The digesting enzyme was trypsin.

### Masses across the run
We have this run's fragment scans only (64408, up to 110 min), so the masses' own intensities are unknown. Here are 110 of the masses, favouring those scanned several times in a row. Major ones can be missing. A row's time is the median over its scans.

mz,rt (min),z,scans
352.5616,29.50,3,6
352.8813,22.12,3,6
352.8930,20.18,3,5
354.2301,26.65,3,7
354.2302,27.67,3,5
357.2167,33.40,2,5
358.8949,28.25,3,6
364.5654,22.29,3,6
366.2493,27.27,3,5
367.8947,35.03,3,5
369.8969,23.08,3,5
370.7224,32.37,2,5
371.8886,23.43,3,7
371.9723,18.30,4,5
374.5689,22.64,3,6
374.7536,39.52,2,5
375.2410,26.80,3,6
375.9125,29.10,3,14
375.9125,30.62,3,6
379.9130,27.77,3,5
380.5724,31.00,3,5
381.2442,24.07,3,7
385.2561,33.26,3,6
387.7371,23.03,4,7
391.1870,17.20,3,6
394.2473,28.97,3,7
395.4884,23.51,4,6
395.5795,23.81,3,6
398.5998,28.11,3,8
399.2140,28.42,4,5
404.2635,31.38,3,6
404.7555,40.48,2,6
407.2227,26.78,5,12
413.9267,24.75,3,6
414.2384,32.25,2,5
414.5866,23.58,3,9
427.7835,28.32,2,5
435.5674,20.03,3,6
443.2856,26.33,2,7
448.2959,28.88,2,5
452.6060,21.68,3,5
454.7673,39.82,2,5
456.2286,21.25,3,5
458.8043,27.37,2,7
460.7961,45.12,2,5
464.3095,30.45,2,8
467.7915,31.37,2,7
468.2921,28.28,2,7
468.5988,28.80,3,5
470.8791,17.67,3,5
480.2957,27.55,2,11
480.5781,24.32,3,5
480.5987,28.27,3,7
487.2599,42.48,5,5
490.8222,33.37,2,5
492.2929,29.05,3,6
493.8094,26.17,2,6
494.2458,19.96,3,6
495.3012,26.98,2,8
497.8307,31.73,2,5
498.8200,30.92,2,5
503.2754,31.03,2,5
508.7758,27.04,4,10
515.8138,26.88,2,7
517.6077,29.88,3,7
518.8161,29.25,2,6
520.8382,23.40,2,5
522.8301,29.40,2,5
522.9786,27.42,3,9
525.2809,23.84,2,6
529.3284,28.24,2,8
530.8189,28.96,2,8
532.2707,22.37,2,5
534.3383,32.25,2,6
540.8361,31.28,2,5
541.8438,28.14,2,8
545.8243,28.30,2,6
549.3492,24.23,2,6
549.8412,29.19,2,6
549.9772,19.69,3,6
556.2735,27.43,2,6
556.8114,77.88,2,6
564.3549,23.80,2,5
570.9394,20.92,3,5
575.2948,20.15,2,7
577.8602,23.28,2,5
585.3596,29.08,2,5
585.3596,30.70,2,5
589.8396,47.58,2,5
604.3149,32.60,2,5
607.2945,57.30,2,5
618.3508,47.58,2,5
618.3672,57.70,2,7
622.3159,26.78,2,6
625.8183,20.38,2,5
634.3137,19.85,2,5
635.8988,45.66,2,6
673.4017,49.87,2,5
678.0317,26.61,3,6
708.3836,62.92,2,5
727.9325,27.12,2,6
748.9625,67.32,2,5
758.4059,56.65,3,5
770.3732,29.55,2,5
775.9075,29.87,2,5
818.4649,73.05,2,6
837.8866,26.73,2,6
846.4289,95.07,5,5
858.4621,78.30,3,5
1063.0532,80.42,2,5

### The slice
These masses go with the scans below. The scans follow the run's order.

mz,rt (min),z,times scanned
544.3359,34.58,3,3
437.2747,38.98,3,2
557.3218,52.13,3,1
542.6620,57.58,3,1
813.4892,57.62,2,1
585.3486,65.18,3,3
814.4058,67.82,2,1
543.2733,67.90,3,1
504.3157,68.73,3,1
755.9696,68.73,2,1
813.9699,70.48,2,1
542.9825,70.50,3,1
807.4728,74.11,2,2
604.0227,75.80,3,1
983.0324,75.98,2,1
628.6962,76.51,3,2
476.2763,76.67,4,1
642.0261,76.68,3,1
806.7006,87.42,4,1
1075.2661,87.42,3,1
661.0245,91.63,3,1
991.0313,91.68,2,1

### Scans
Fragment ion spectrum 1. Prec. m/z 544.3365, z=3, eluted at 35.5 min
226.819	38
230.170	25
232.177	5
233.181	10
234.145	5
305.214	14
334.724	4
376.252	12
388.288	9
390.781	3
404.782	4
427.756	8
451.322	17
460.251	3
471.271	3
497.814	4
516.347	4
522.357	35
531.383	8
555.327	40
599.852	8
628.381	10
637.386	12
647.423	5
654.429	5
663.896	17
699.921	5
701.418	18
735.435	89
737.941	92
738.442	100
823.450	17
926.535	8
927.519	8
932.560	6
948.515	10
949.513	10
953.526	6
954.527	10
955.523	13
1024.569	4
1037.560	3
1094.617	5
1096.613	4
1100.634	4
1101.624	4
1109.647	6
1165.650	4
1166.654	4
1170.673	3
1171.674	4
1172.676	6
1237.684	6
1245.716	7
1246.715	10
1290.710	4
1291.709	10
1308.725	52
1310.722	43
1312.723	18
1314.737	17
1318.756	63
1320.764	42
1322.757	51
Peaks accounted for:
- 451.32: y1 +K[TMTpro]
- 522.36: y2 +A
- 637.39: y3 +D
- 823.45: y5 +GE
- 628.38: y6++ +K[TMTpro]
- 376.25: b1 +[TMTpro]-A
- 404.78: b2++ +K[TMTpro]
- 497.81: b4++ +GE
- 1109.65: b5 +D
- 555.33: b5++
- 305.21: tag ion
Putative peptide: [TMTpro]-AK[TMTpro]GEDAK[TMTpro]
Probability correct: 0.90

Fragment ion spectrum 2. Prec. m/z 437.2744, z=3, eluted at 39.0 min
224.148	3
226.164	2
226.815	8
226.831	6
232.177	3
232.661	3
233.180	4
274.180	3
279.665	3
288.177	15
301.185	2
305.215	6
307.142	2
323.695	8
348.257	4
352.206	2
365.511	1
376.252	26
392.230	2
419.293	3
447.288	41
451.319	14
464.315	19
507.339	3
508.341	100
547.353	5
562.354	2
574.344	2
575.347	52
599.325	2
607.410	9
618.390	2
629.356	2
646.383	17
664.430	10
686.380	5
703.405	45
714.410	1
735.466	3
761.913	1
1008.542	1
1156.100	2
Peaks accounted for:
- 451.32: y1 +K[TMTpro]
- 226.16: y1++
- 508.34: y2 +G
- 607.41: y3 +V
- 664.43: y4 +G
- 735.47: y5 +A
- 376.25: b1 +[TMTpro]-A
- 447.29: b2 +A
- 575.35: b3 +Q
- 646.38: b4 +A
- 703.41: b5 +G
- 629.36: b4-NH3
- 686.38: b5-NH3
- 348.26: a1
- 419.29: a2
- 547.35: a3
- 618.39: a4
- 305.22: tag ion
Putative peptide: [TMTpro]-AAQAGVGK[TMTpro]
Probability correct: 0.99

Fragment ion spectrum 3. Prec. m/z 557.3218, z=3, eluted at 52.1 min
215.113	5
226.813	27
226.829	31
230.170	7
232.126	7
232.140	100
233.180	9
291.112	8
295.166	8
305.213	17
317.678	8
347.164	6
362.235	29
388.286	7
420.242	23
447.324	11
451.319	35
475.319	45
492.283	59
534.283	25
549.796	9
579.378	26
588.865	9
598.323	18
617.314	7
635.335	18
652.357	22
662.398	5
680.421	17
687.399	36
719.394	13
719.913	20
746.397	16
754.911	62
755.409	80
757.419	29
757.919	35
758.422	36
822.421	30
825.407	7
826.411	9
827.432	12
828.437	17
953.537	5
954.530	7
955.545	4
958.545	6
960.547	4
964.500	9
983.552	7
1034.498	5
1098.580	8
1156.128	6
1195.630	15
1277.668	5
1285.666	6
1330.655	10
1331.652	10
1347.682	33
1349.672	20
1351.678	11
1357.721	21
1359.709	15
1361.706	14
Peaks accounted for:
- 232.14: y2 +GR
- 347.16: y3 +D
- 983.55: y6 +K[TMTpro]GF
- 492.28: y6++
- 1098.58: y7 +N[Deamidated]
- 549.80: y7++
- 1195.63: y8 +P
- 598.32: y8++
- 362.24: b1 +[TMTpro]-G
- 475.32: b2 +L
- 687.40: b4 +PN[Deamidated]
- 588.87: b6++ +K[TMTpro]G
- 662.40: b7++ +F
- 719.91: b8++ +D
- 215.11: y2-NH3
- 447.32: a2
- 964.50: int. PN[Deamidated]K[TMTpro]GFD
- 305.21: tag ion
Putative peptide: [TMTpro]-GLPN[Deamidated]K[TMTpro]GFDGR
Probability correct: 0.99

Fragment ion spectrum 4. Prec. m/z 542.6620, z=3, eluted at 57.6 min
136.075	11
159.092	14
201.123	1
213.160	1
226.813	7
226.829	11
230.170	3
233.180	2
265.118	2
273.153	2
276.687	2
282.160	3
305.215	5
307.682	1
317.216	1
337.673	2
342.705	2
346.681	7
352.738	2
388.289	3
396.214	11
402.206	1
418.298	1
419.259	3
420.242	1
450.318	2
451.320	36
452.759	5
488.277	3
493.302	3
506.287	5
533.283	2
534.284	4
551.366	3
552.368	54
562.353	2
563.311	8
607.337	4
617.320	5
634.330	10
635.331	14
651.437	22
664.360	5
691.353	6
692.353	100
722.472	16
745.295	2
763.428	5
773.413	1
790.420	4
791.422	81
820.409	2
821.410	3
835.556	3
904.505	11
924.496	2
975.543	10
Peaks accounted for:
- 451.32: y1 +K[TMTpro]
- 552.37: y2 +T
- 276.69: y2++
- 651.44: y3 +V
- 722.47: y4 +A
- 835.56: y5 +L
- 419.26: b1 +[TMTpro]-N
- 506.29: b2 +S
- 563.31: b3 +G
- 692.35: b4 +E
- 791.42: b5 +V
- 904.51: b6 +L
- 975.54: b7 +A
- 317.22: y3-H2O++
- 352.74: y4-H2O++
- 488.28: b2-H2O
- 773.41: b5-H2O
- 664.36: a4
- 763.43: a5
- 201.12: int. VT
- 213.16: int. VL
- 305.22: tag ion
Putative peptide: [TMTpro]-NSGEVLAVTK[TMTpro]
Probability correct: 0.99

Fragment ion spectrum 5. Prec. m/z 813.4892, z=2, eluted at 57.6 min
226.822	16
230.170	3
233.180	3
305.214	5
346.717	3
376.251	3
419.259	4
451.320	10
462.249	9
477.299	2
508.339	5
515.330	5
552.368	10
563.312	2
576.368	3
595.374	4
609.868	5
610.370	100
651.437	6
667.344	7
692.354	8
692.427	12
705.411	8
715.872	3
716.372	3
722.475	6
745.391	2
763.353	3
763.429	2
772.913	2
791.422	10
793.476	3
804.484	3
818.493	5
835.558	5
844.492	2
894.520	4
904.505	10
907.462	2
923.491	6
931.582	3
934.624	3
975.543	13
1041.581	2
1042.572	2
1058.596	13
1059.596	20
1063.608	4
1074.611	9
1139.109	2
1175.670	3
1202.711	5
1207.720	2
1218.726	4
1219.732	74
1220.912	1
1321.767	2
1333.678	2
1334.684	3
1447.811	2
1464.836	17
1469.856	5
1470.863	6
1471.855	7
The same neutral mass as scan 4, in a different charge state and at about the same time. Recurring here: scan 4's b5, b6, b7, y1, y2, y3, y4 and y5.
Peaks accounted for:
- 451.32: y1 +K[TMTpro]
- 552.37: y2 +T
- 651.44: y3 +V
- 722.48: y4 +A
- 835.56: y5 +L
- 934.62: y6 +V
- 1207.72: y9 +SGE
- 419.26: b1 +[TMTpro]-N
- 563.31: b3 +SG
- 692.35: b4 +E
- 791.42: b5 +V
- 904.51: b6 +L
- 975.54: b7 +A
- 1074.61: b8 +V
- 1175.67: b9 +T
- 763.43: a5
- 804.48: p-H2O++
- 305.21: tag ion
Putative peptide: [TMTpro]-NSGEVLAVTK[TMTpro]
Probability correct: 0.99
Another precursor seems to contribute: [TMTpro]-AFREDPQANPLTTPSGK[TMTpro], 3+, precursor 813.11. Ions: y2 508.34, y3 595.37, y4 692.43, y5 793.48, y6 894.52, b5 923.49, b9 1333.68

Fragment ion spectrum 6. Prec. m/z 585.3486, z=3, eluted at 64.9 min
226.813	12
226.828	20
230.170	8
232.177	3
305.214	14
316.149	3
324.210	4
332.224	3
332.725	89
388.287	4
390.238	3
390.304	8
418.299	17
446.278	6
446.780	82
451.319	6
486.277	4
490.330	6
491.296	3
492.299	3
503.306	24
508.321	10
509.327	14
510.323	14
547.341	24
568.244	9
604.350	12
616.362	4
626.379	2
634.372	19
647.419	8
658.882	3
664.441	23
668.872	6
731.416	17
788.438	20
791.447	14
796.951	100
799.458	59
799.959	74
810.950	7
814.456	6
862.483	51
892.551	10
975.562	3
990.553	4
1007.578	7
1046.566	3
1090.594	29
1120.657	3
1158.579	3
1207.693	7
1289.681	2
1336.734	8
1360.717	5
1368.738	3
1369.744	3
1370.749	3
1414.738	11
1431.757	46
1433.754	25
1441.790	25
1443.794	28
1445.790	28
Peaks accounted for:
- 664.44: y3 +GK[TMTpro]R
- 332.73: y3++
- 390.24: y4++ +D
- 892.55: y5 +L
- 446.78: y5++
- 1007.58: y6 +D
- 1120.66: y7 +L
- 1207.69: y8 +S
- 604.35: y8++
- 1336.73: y9 +E
- 668.87: y9++
- 418.30: b1 +[TMTpro]-L
- 547.34: b2 +E
- 634.37: b3 +S
- 862.48: b5 +LD
- 975.56: b6 +L
- 1090.59: b7 +D
- 647.42: y3-NH3
- 324.21: y3-NH3++
- 990.55: y6-NH3
- 616.36: b3-H2O
- 390.30: a1
- 316.15: int. SLD
- 305.21: tag ion
Putative peptide: [TMTpro]-LESLDLDGK[TMTpro]R
Probability correct: 0.99

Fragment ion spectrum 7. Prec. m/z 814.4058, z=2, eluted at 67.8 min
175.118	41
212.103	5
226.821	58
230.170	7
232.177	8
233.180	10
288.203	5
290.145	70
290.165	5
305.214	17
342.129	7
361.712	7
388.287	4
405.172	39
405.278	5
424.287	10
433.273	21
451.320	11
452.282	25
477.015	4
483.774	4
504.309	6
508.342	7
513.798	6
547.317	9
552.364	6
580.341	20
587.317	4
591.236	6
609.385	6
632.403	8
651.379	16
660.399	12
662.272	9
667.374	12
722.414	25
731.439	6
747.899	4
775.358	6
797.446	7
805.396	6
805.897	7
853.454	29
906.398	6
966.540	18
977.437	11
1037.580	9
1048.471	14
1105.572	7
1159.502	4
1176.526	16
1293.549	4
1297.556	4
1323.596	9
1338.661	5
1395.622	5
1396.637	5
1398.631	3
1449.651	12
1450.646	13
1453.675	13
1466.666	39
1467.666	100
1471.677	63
Peaks accounted for:
- 175.12: y1 +R
- 290.15: y2 +D
- 405.17: y3 +D
- 591.24: y5 +AD
- 662.27: y6 +A
- 775.36: y7 +L
- 906.40: y8 +M
- 977.44: y9 +A
- 1048.47: y10 +A
- 1176.53: y11 +Q
- 452.28: b1 +[TMTpro]-F
- 580.34: b2 +Q
- 651.38: b3 +A
- 722.41: b4 +A
- 853.45: b5 +M
- 966.54: b6 +L
- 1037.58: b7 +A
- 1338.66: b10 +ADD
- 1159.50: y11-NH3
- 424.29: a1
- 805.40: p-H2O++
- 805.90: p-NH3++
- 305.21: tag ion
Putative peptide: [TMTpro]-FQAAMLAADDDR
Probability correct: 0.99

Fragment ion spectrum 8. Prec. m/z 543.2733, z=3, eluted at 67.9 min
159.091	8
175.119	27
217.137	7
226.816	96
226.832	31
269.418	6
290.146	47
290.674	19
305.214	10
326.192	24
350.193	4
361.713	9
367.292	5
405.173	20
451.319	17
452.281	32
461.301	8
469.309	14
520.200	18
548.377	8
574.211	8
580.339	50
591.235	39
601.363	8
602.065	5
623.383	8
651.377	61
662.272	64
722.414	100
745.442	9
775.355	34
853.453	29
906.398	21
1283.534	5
The same neutral mass as scan 7, at another charge and at about the same time. The peaks in common include scan 7's b5, y1, y2, y3, y5, y6, y7 and y8.
Peaks accounted for:
- 175.12: y1 +R
- 290.15: y2 +D
- 405.17: y3 +D
- 520.20: y4 +D
- 591.24: y5 +A
- 662.27: y6 +A
- 775.36: y7 +L
- 906.40: y8 +M
- 452.28: b1 +[TMTpro]-F
- 580.34: b2 +Q
- 651.38: b3 +A
- 722.41: b4 +A
- 853.45: b5 +M
- 574.21: y5-NH3
- 623.38: a3
- 305.21: tag ion
Putative peptide: [TMTpro]-FQAAMLAADDDR
Probability correct: 0.99

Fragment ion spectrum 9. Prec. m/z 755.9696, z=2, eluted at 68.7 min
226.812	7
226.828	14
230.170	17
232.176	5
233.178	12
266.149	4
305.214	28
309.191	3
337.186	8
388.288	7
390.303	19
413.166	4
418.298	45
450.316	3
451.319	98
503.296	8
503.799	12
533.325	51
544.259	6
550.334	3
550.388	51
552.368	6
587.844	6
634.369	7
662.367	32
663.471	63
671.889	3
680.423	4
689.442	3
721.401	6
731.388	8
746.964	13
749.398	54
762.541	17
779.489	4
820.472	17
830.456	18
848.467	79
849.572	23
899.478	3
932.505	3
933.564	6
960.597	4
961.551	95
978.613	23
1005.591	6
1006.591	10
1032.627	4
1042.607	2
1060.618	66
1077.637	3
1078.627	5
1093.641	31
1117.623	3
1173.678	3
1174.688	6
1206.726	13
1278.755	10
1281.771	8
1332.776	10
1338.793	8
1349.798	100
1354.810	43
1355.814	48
Peaks accounted for:
- 451.32: y1 +K[TMTpro]
- 550.39: y2 +V
- 663.47: y3 +L
- 762.54: y4 +V
- 849.57: y5 +S
- 978.61: y6 +E
- 1093.64: y7 +D
- 418.30: b1 +[TMTpro]-I
- 533.33: b2 +D
- 662.37: b3 +E
- 749.40: b4 +S
- 848.47: b5 +V
- 961.55: b6 +L
- 1060.62: b7 +V
- 960.60: y6-H2O
- 731.39: b4-H2O
- 830.46: b5-H2O
- 1042.61: b7-H2O
- 390.30: a1
- 634.37: a3
- 721.40: a4
- 820.47: a5
- 1032.63: a7
- 746.96: p-H2O++
- 305.21: tag ion
Putative peptide: [TMTpro]-IDESVLVK[TMTpro]
Probability correct: 0.99

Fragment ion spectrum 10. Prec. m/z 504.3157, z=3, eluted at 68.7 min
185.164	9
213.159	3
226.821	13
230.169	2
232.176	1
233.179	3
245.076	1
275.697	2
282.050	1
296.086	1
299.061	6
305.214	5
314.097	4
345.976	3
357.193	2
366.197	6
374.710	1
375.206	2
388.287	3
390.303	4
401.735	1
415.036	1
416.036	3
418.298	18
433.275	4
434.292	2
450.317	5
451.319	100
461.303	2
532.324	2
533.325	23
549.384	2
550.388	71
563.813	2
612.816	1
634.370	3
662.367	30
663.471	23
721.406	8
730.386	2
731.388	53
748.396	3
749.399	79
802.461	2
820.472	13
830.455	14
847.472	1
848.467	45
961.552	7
The same neutral mass as scan 9, in a different charge state and at about the same time. The peaks in common include that scan's b2, b3, b4, b5, b6, y1, y2 and y3.
Peaks accounted for:
- 451.32: y1 +K[TMTpro]
- 550.39: y2 +V
- 275.70: y2++
- 663.47: y3 +L
- 418.30: b1 +[TMTpro]-I
- 533.33: b2 +D
- 662.37: b3 +E
- 749.40: b4 +S
- 848.47: b5 +V
- 961.55: b6 +L
- 434.29: y1-NH3
- 731.39: b4-H2O
- 830.46: b5-H2O
- 390.30: a1
- 634.37: a3
- 721.41: a4
- 820.47: a5
- 185.16: int. VL-CO
- 213.16: int. VL
- 245.08: int. DE
- 305.21: tag ion
Putative peptide: [TMTpro]-IDESVLVK[TMTpro]
Probability correct: 0.99

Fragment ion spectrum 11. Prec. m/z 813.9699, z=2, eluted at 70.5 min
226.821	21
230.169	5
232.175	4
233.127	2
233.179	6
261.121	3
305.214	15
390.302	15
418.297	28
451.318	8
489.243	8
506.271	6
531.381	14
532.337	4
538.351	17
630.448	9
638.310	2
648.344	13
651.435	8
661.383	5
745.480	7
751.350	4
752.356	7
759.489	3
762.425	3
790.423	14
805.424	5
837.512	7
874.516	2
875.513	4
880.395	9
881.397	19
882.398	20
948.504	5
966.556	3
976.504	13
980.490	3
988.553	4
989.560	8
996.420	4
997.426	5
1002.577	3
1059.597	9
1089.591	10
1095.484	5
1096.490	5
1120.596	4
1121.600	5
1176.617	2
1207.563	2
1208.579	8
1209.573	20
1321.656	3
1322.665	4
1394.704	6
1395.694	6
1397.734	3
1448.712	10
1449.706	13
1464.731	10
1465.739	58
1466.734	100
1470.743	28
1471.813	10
Peaks accounted for:
- 451.32: y1 +K[TMTpro]
- 538.35: y2 +S
- 651.44: y3 +I
- 837.51: y4 +W
- 966.56: y5 +E
- 418.30: b1 +[TMTpro]-L
- 532.34: b2 +N
- 661.38: b3 +E
- 790.42: b4 +E
- 976.50: b5 +W
- 1089.59: b6 +I
- 1176.62: b7 +S
- 390.30: a1
- 762.43: a4
- 948.50: a5
- 305.21: tag ion
Putative peptide: [TMTpro]-LNEEWISK[TMTpro]
Probability correct: 0.99
Another precursor seems to contribute: [TMTpro]-ILVDENMPYAR, 2+, precursor 812.94. Ions: y4 506.27, b2 531.38, b3 630.45, b4 745.48, y6 751.35, b5 874.52, y7 880.40

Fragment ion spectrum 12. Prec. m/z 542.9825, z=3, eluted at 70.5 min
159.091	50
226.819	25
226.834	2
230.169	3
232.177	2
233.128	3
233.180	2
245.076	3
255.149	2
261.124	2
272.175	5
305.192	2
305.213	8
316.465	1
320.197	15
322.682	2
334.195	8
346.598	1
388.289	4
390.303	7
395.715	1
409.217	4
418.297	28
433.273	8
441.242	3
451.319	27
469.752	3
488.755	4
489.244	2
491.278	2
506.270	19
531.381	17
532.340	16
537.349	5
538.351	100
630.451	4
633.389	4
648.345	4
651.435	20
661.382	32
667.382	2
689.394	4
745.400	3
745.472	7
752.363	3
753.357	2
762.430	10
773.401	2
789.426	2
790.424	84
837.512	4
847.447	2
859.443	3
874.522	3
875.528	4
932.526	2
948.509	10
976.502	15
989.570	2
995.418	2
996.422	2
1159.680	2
Same neutral mass as scan 11, in a different charge state and at about the same time. Shared peaks include scan 11's b2, b3, b4, b5, y1, y2, y3 and y4.
Peaks accounted for:
- 451.32: y1 +K[TMTpro]
- 538.35: y2 +S
- 651.44: y3 +I
- 837.51: y4 +W
- 418.30: b1 +[TMTpro]-L
- 532.34: b2 +N
- 661.38: b3 +E
- 790.42: b4 +E
- 976.50: b5 +W
- 773.40: b4-NH3
- 390.30: a1
- 633.39: a3
- 762.43: a4
- 948.51: a5
- 159.09: imm. W
- 305.21: tag ion
Putative peptide: [TMTpro]-LNEEWISK[TMTpro]
Probability correct: 0.99
Another precursor seems to contribute: [TMTpro]-ILVDENMPYAR, 3+, precursor 542.29. Ions: y3 409.22, y4 506.27, b2 531.38, b3 630.45, b4 745.47, b5 874.52, y8 995.42

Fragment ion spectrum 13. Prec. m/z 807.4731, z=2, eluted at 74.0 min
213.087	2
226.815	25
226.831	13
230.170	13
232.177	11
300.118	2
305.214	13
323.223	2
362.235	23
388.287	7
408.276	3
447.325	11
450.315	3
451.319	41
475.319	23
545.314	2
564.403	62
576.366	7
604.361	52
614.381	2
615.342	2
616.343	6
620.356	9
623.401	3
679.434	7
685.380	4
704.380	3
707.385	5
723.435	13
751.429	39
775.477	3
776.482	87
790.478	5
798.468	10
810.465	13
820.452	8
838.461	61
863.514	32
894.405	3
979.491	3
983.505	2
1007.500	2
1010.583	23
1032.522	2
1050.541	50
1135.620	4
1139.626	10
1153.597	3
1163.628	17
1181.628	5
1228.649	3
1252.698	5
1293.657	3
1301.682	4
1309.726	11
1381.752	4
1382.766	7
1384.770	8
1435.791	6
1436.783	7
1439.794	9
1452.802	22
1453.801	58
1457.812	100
Peaks accounted for:
- 451.32: y1 +K[TMTpro]
- 564.40: y2 +L
- 679.43: y3 +D
- 776.48: y4 +P
- 863.51: y5 +S
- 1010.58: y6 +F
- 1139.63: y7 +E
- 1252.70: y8 +L
- 362.24: b1 +[TMTpro]-G
- 475.32: b2 +L
- 604.36: b3 +E
- 751.43: b4 +F
- 838.46: b5 +S
- 1050.54: b7 +PD
- 1163.63: b8 +L
- 820.45: b5-H2O
- 1032.52: b7-H2O
- 447.33: a2
- 576.37: a3
- 723.44: a4
- 810.47: a5
- 798.47: p-H2O++
- 213.09: int. PD
- 300.12: int. SPD
- 305.21: tag ion
Putative peptide: [TMTpro]-GLEFSPDLK[TMTpro]
Probability correct: 0.99

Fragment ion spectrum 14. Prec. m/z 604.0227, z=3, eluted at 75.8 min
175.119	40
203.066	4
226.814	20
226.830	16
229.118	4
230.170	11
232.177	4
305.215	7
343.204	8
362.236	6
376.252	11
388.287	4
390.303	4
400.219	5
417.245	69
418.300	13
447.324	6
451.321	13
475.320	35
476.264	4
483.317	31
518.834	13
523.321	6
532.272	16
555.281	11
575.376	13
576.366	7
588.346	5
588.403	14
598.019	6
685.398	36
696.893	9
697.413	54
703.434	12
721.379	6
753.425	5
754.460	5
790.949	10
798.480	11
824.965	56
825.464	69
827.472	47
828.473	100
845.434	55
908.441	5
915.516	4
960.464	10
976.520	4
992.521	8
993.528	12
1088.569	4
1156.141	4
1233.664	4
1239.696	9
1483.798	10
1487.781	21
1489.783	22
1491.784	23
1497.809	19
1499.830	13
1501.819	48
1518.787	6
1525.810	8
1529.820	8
Peaks accounted for:
- 175.12: y1 +R
- 417.25: y3 +LE
- 532.27: y4 +D
- 845.43: y7 +ALE
- 960.46: y8 +D
- 696.89: y9++ +K[TMTpro]
- 418.30: b1 +[TMTpro]-L
- 483.32: b3++ +K[TMTpro]D
- 518.83: b4++ +A
- 575.38: b5++ +L
- 697.41: b7++ +ED
- 400.22: y3-NH3
- 390.30: a1
- 598.02: p-H2O+++
- 305.22: tag ion
Putative peptide: [TMTpro]-LK[TMTpro]DALEDLER
Probability correct: 0.99

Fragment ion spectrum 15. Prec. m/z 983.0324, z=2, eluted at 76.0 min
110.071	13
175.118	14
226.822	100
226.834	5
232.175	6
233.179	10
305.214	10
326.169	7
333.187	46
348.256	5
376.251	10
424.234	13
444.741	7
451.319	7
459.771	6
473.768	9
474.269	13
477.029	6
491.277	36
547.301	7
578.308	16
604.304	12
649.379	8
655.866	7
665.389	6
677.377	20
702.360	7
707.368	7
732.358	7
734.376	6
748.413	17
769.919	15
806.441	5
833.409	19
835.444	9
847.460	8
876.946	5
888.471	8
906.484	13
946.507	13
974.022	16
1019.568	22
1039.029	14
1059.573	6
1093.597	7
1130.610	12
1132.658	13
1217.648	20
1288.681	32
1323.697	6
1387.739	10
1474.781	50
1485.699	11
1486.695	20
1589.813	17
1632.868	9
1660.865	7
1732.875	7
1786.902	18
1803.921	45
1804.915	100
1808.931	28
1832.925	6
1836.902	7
Peaks accounted for:
- 175.12: y1 +R
- 333.19: y3 +AS
- 604.30: y6 +GVD
- 732.36: y7 +Q
- 833.41: y8 +T
- 1059.57: y10 +LI
- 1130.61: y11 +A
- 1217.65: y12 +S
- 1288.68: y13 +A
- 1387.74: y14 +V
- 1474.78: y15 +S
- 1589.81: y16 +D
- 376.25: b1 +[TMTpro]-A
- 491.28: b2 +D
- 578.31: b3 +S
- 677.38: b4 +V
- 748.41: b5 +A
- 835.44: b6 +S
- 906.48: b7 +A
- 1019.57: b8 +L
- 1132.66: b9 +I
- 1632.87: b14
- 888.47: b7-H2O
- 348.26: a1
- 649.38: a4
- 974.02: p-H2O++
- 305.21: tag ion
Putative peptide: [TMTpro]-ADSVASALITQGVDASR
Probability correct: 0.99
Another precursor seems to contribute: [TMTpro]-HYEIVFMVHPDQSEQVPGMIER, 3+, precursor 982.49. Ions: y6 702.36, b3 734.38, b4 847.46, b6 1093.60, b8 1323.70, y13 1485.70

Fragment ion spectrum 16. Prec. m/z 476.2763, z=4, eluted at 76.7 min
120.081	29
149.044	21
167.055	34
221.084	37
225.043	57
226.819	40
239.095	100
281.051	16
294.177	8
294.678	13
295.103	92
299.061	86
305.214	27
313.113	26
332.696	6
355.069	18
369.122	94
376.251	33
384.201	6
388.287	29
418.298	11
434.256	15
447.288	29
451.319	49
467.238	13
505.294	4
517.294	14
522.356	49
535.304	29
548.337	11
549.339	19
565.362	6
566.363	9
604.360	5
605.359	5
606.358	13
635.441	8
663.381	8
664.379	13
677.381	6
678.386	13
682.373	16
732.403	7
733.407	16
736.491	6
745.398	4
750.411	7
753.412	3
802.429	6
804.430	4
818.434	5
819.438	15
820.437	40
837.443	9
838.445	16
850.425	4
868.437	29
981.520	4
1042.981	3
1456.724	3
Peaks accounted for:
- 451.32: y1 +K[TMTpro]
- 522.36: y2 +A
- 635.44: y3 +L
- 736.49: y4 +T
- 434.26: b1 +[TMTpro]-E
- 535.30: b2 +T
- 682.37: b3 +F
- 753.41: b4 +A
- 868.44: b5 +D
- 981.52: b6 +I
- 517.29: b2-H2O
- 850.43: b5-H2O
- 120.08: imm. F
- 305.21: tag ion
Putative peptide: [TMTpro]-ETFADIGQTLAK[TMTpro]
Probability correct: 0.99

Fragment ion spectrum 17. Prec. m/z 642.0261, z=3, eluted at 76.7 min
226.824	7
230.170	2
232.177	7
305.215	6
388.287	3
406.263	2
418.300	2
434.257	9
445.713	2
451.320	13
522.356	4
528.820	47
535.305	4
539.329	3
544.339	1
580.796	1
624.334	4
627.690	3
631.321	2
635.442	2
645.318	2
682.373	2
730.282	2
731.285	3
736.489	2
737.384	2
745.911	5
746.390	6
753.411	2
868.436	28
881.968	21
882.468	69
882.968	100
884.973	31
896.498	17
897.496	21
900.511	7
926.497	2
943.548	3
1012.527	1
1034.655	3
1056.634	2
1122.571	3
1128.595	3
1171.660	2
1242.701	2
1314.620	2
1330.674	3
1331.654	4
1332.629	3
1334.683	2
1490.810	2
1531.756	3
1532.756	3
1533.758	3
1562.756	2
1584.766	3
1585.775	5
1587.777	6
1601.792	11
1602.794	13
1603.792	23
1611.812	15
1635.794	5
Peaks accounted for: nothing assigned
Putative peptide: no confident match

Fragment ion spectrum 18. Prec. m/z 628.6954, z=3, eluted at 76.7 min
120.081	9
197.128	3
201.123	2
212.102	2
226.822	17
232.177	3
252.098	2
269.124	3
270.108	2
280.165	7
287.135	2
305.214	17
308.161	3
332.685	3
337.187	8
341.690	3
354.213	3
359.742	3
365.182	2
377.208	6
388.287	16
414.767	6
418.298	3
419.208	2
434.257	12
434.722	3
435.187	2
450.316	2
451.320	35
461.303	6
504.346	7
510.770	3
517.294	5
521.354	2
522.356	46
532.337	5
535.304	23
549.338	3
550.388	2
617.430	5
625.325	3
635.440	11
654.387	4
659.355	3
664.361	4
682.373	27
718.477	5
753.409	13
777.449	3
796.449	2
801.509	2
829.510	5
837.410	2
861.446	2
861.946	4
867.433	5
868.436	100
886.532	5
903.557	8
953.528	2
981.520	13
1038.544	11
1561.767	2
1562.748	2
Relative to scan 16, this peptide measures about 18.01 Da lighter. The peaks in common include scan 16's b2, b3, b4, b5, b6, y1, y2 and y3. Shifted by that mass: scan 16's y4 to 718.48.
Peaks accounted for:
- 451.32: y1 +K[TMTpro]
- 522.36: y2 +A
- 635.44: y3 +L
- 718.48: y4 +T[Dehydrated]
- 359.74: y4++
- 903.56: y6 +GQ
- 434.26: b1 +[TMTpro]-E
- 535.30: b2 +T
- 682.37: b3 +F
- 753.41: b4 +A
- 868.44: b5 +D
- 981.52: b6 +I
- 1038.54: b7 +G
- 504.35: y2-H2O
- 617.43: y3-H2O
- 829.51: y5-NH3
- 414.77: y5-H2O++
- 886.53: y6-NH3
- 517.29: b2-H2O
- 664.36: b3-H2O
- 953.53: a6
- 197.13: int. T[Dehydrated]L
- 212.10: int. QT[Dehydrated]
- 269.12: int. GQT[Dehydrated]
- 435.19: int. TFAD
- 120.08: imm. F
- 305.21: tag ion
Putative peptide: [TMTpro]-ETFADIGQT[Dehydrated]LAK[TMTpro]
Probability correct: 0.90

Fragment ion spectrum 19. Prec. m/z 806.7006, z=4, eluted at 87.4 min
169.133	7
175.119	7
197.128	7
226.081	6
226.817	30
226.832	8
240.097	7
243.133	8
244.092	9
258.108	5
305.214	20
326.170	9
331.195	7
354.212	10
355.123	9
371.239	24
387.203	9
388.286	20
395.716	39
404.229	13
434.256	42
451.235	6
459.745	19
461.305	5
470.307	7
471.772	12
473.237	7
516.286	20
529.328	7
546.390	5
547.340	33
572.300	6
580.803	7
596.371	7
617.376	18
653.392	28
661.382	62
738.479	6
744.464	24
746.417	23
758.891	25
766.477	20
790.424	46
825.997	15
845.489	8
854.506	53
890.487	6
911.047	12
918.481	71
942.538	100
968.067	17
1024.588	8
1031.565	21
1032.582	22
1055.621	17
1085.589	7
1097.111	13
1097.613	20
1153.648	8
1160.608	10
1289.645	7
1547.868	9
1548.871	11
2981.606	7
Peaks accounted for:
- 175.12: y1 +R
- 371.24: y3 +PV
- 470.31: y4 +V
- 617.38: y5 +F
- 746.42: y6 +E
- 845.49: y7 +V
- 942.54: y8 +P
- 471.77: y8++
- 1055.62: y9 +L
- 744.46: y10++ +K[TMTpro]
- 826.00: y11++ +Y
- 854.51: y12++ +G
- 911.05: y13++ +L
- 968.07: y14++ +N
- 1032.58: y15++ +E
- 1097.11: y16++ +E
- 1153.65: y17++ +L
- 434.26: b1 +[TMTpro]-E
- 547.34: b2 +L
- 661.38: b3 +N
- 790.42: b4 +E
- 918.48: b5 +Q
- 1031.57: b6 +L
- 1160.61: b7 +E
- 1289.65: b8 +E
- 354.21: y3-NH3
- 529.33: b2-H2O
- 890.49: a5
- 169.13: int. PV-CO
- 197.13: int. PV
- 226.08: int. NE-H2O
- 240.10: int. EQ-H2O
- 243.13: int. LE
- 244.09: int. NE
- 258.11: int. EQ
- 326.17: int. PVE
- 473.24: int. PVEF
- 546.39: int. K[TMTpro]L
- 596.37: int. YK[TMTpro]
- 653.39: int. GYK[TMTpro]
- 766.48: int. LGYK[TMTpro]
- 305.21: tag ion
- 1097.61: y16++ isotope
Putative peptide: [TMTpro]-ELNEQLEENLGYK[TMTpro]LPVEFVPVR
Probability correct: 0.99

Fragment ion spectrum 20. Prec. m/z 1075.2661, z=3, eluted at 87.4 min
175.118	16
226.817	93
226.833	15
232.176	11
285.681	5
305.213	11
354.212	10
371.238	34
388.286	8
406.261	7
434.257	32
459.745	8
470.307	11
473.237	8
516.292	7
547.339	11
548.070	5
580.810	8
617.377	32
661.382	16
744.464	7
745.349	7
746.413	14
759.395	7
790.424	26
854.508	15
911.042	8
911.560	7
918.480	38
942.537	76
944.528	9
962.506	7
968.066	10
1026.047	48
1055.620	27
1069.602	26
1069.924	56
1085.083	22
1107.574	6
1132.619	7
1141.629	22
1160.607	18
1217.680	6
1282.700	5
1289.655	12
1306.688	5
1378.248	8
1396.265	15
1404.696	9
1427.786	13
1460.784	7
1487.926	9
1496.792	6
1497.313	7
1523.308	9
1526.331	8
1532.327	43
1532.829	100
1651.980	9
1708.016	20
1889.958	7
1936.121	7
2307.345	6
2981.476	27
Same neutral mass as scan 19, in a different charge state and at about the same time. The peaks in common include scan 19's y5, y6, y8, y9, y10++, y12++, y13++ and y14++.
Peaks accounted for:
- 175.12: y1 +R
- 371.24: y3 +PV
- 470.31: y4 +V
- 617.38: y5 +F
- 746.41: y6 +E
- 942.54: y8 +PV
- 1055.62: y9 +L
- 1487.93: y10 +K[TMTpro]
- 744.46: y10++
- 1708.02: y12 +GY
- 854.51: y12++
- 911.04: y13++ +L
- 968.07: y14++ +N
- 1217.68: y18++
- 434.26: b1 +[TMTpro]-E
- 547.34: b2 +L
- 661.38: b3 +N
- 790.42: b4 +E
- 918.48: b5 +Q
- 1160.61: b7 +LE
- 1289.66: b8 +E
- 1085.08: b13++
- 1141.63: b14++ +L
- 354.21: y3-NH3
- 1132.62: b14-H2O++
- 406.26: a1
- 473.24: int. PVEF
- 305.21: tag ion
Putative peptide: [TMTpro]-ELNEQLEENLGYK[TMTpro]LPVEFVPVR
Probability correct: 0.99

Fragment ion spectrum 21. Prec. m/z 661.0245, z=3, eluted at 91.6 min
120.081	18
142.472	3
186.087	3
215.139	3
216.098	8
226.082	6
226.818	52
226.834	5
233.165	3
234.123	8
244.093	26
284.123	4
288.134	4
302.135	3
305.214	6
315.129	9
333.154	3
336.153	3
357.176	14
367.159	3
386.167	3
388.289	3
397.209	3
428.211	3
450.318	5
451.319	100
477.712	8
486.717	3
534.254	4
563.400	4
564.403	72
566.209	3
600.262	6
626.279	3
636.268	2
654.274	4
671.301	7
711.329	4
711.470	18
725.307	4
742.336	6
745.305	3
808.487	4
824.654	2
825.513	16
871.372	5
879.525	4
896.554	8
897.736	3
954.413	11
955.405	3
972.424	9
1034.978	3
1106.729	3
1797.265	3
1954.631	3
Peaks accounted for:
- 451.32: y1 +K[TMTpro]
- 564.40: y2 +L
- 711.47: y3 +F
- 825.51: y4 +N
- 896.55: y5 +A
- 244.09: b2 +NE
- 357.18: b3 +L
- 600.26: b5 +NE
- 671.30: b6 +A
- 742.34: b7 +A
- 871.37: b8 +E
- 972.42: b9 +T
- 808.49: y4-NH3
- 879.53: y5-NH3
- 226.08: b2-H2O
- 654.27: b6-NH3
- 725.31: b7-NH3
- 954.41: b9-H2O
- 955.41: b9-NH3
- 216.10: a2
- 186.09: int. AN
- 215.14: int. TL
- 284.12: int. AET-H2O
- 302.14: int. AET
- 315.13: int. NEA
- 333.15: int. ANF
- 386.17: int. NEAA
- 428.21: int. LNEA
- 120.08: imm. F
- 305.21: tag ion
Putative peptide: NELNEAAETLANFLK[TMTpro]
Probability correct: 0.99

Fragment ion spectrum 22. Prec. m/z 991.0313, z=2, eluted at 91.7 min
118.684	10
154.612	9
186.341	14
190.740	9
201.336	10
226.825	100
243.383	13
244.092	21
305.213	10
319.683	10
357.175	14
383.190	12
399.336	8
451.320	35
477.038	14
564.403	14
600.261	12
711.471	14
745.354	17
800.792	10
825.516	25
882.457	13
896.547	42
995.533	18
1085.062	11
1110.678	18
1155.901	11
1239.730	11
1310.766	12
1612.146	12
Same neutral mass as scan 21, in a different charge state and at about the same time. Shared peaks include that scan's b2, b3, b5, y1, y2, y3, y4 and y5.
Peaks accounted for:
- 451.32: y1 +K[TMTpro]
- 564.40: y2 +L
- 711.47: y3 +F
- 825.52: y4 +N
- 896.55: y5 +A
- 1110.68: y7 +TL
- 1239.73: y8 +E
- 1310.77: y9 +A
- 244.09: b2 +NE
- 357.18: b3 +L
- 600.26: b5 +NE
- 305.21: tag ion
Putative peptide: NELNEAAETLANFLK[TMTpro]
Probability correct: 0.99

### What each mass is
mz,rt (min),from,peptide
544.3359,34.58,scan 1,[TMTpro]-AK[TMTpro]GEDAK[TMTpro]
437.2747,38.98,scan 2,[TMTpro]-AAQAGVGK[TMTpro]
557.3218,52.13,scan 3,[TMTpro]-GLPN[Deamidated]K[TMTpro]GFDGR
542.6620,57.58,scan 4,[TMTpro]-NSGEVLAVTK[TMTpro]
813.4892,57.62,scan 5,[TMTpro]-NSGEVLAVTK[TMTpro]
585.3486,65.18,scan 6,[TMTpro]-LESLDLDGK[TMTpro]R
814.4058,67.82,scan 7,[TMTpro]-FQAAMLAADDDR
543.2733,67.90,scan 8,[TMTpro]-FQAAMLAADDDR
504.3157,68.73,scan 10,[TMTpro]-IDESVLVK[TMTpro]
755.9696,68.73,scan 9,[TMTpro]-IDESVLVK[TMTpro]
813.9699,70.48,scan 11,[TMTpro]-LNEEWISK[TMTpro]
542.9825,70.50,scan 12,[TMTpro]-LNEEWISK[TMTpro]
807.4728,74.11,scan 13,[TMTpro]-GLEFSPDLK[TMTpro]
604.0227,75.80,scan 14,[TMTpro]-LK[TMTpro]DALEDLER
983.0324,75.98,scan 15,[TMTpro]-ADSVASALITQGVDASR
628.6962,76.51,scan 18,[TMTpro]-ETFADIGQT[Dehydrated]LAK[TMTpro]
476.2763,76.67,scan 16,[TMTpro]-ETFADIGQTLAK[TMTpro]
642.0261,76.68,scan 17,no label
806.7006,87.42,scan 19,[TMTpro]-ELNEQLEENLGYK[TMTpro]LPVEFVPVR
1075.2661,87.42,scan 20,[TMTpro]-ELNEQLEENLGYK[TMTpro]LPVEFVPVR
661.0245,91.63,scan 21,NELNEAAETLANFLK[TMTpro]
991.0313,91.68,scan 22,NELNEAAETLANFLK[TMTpro]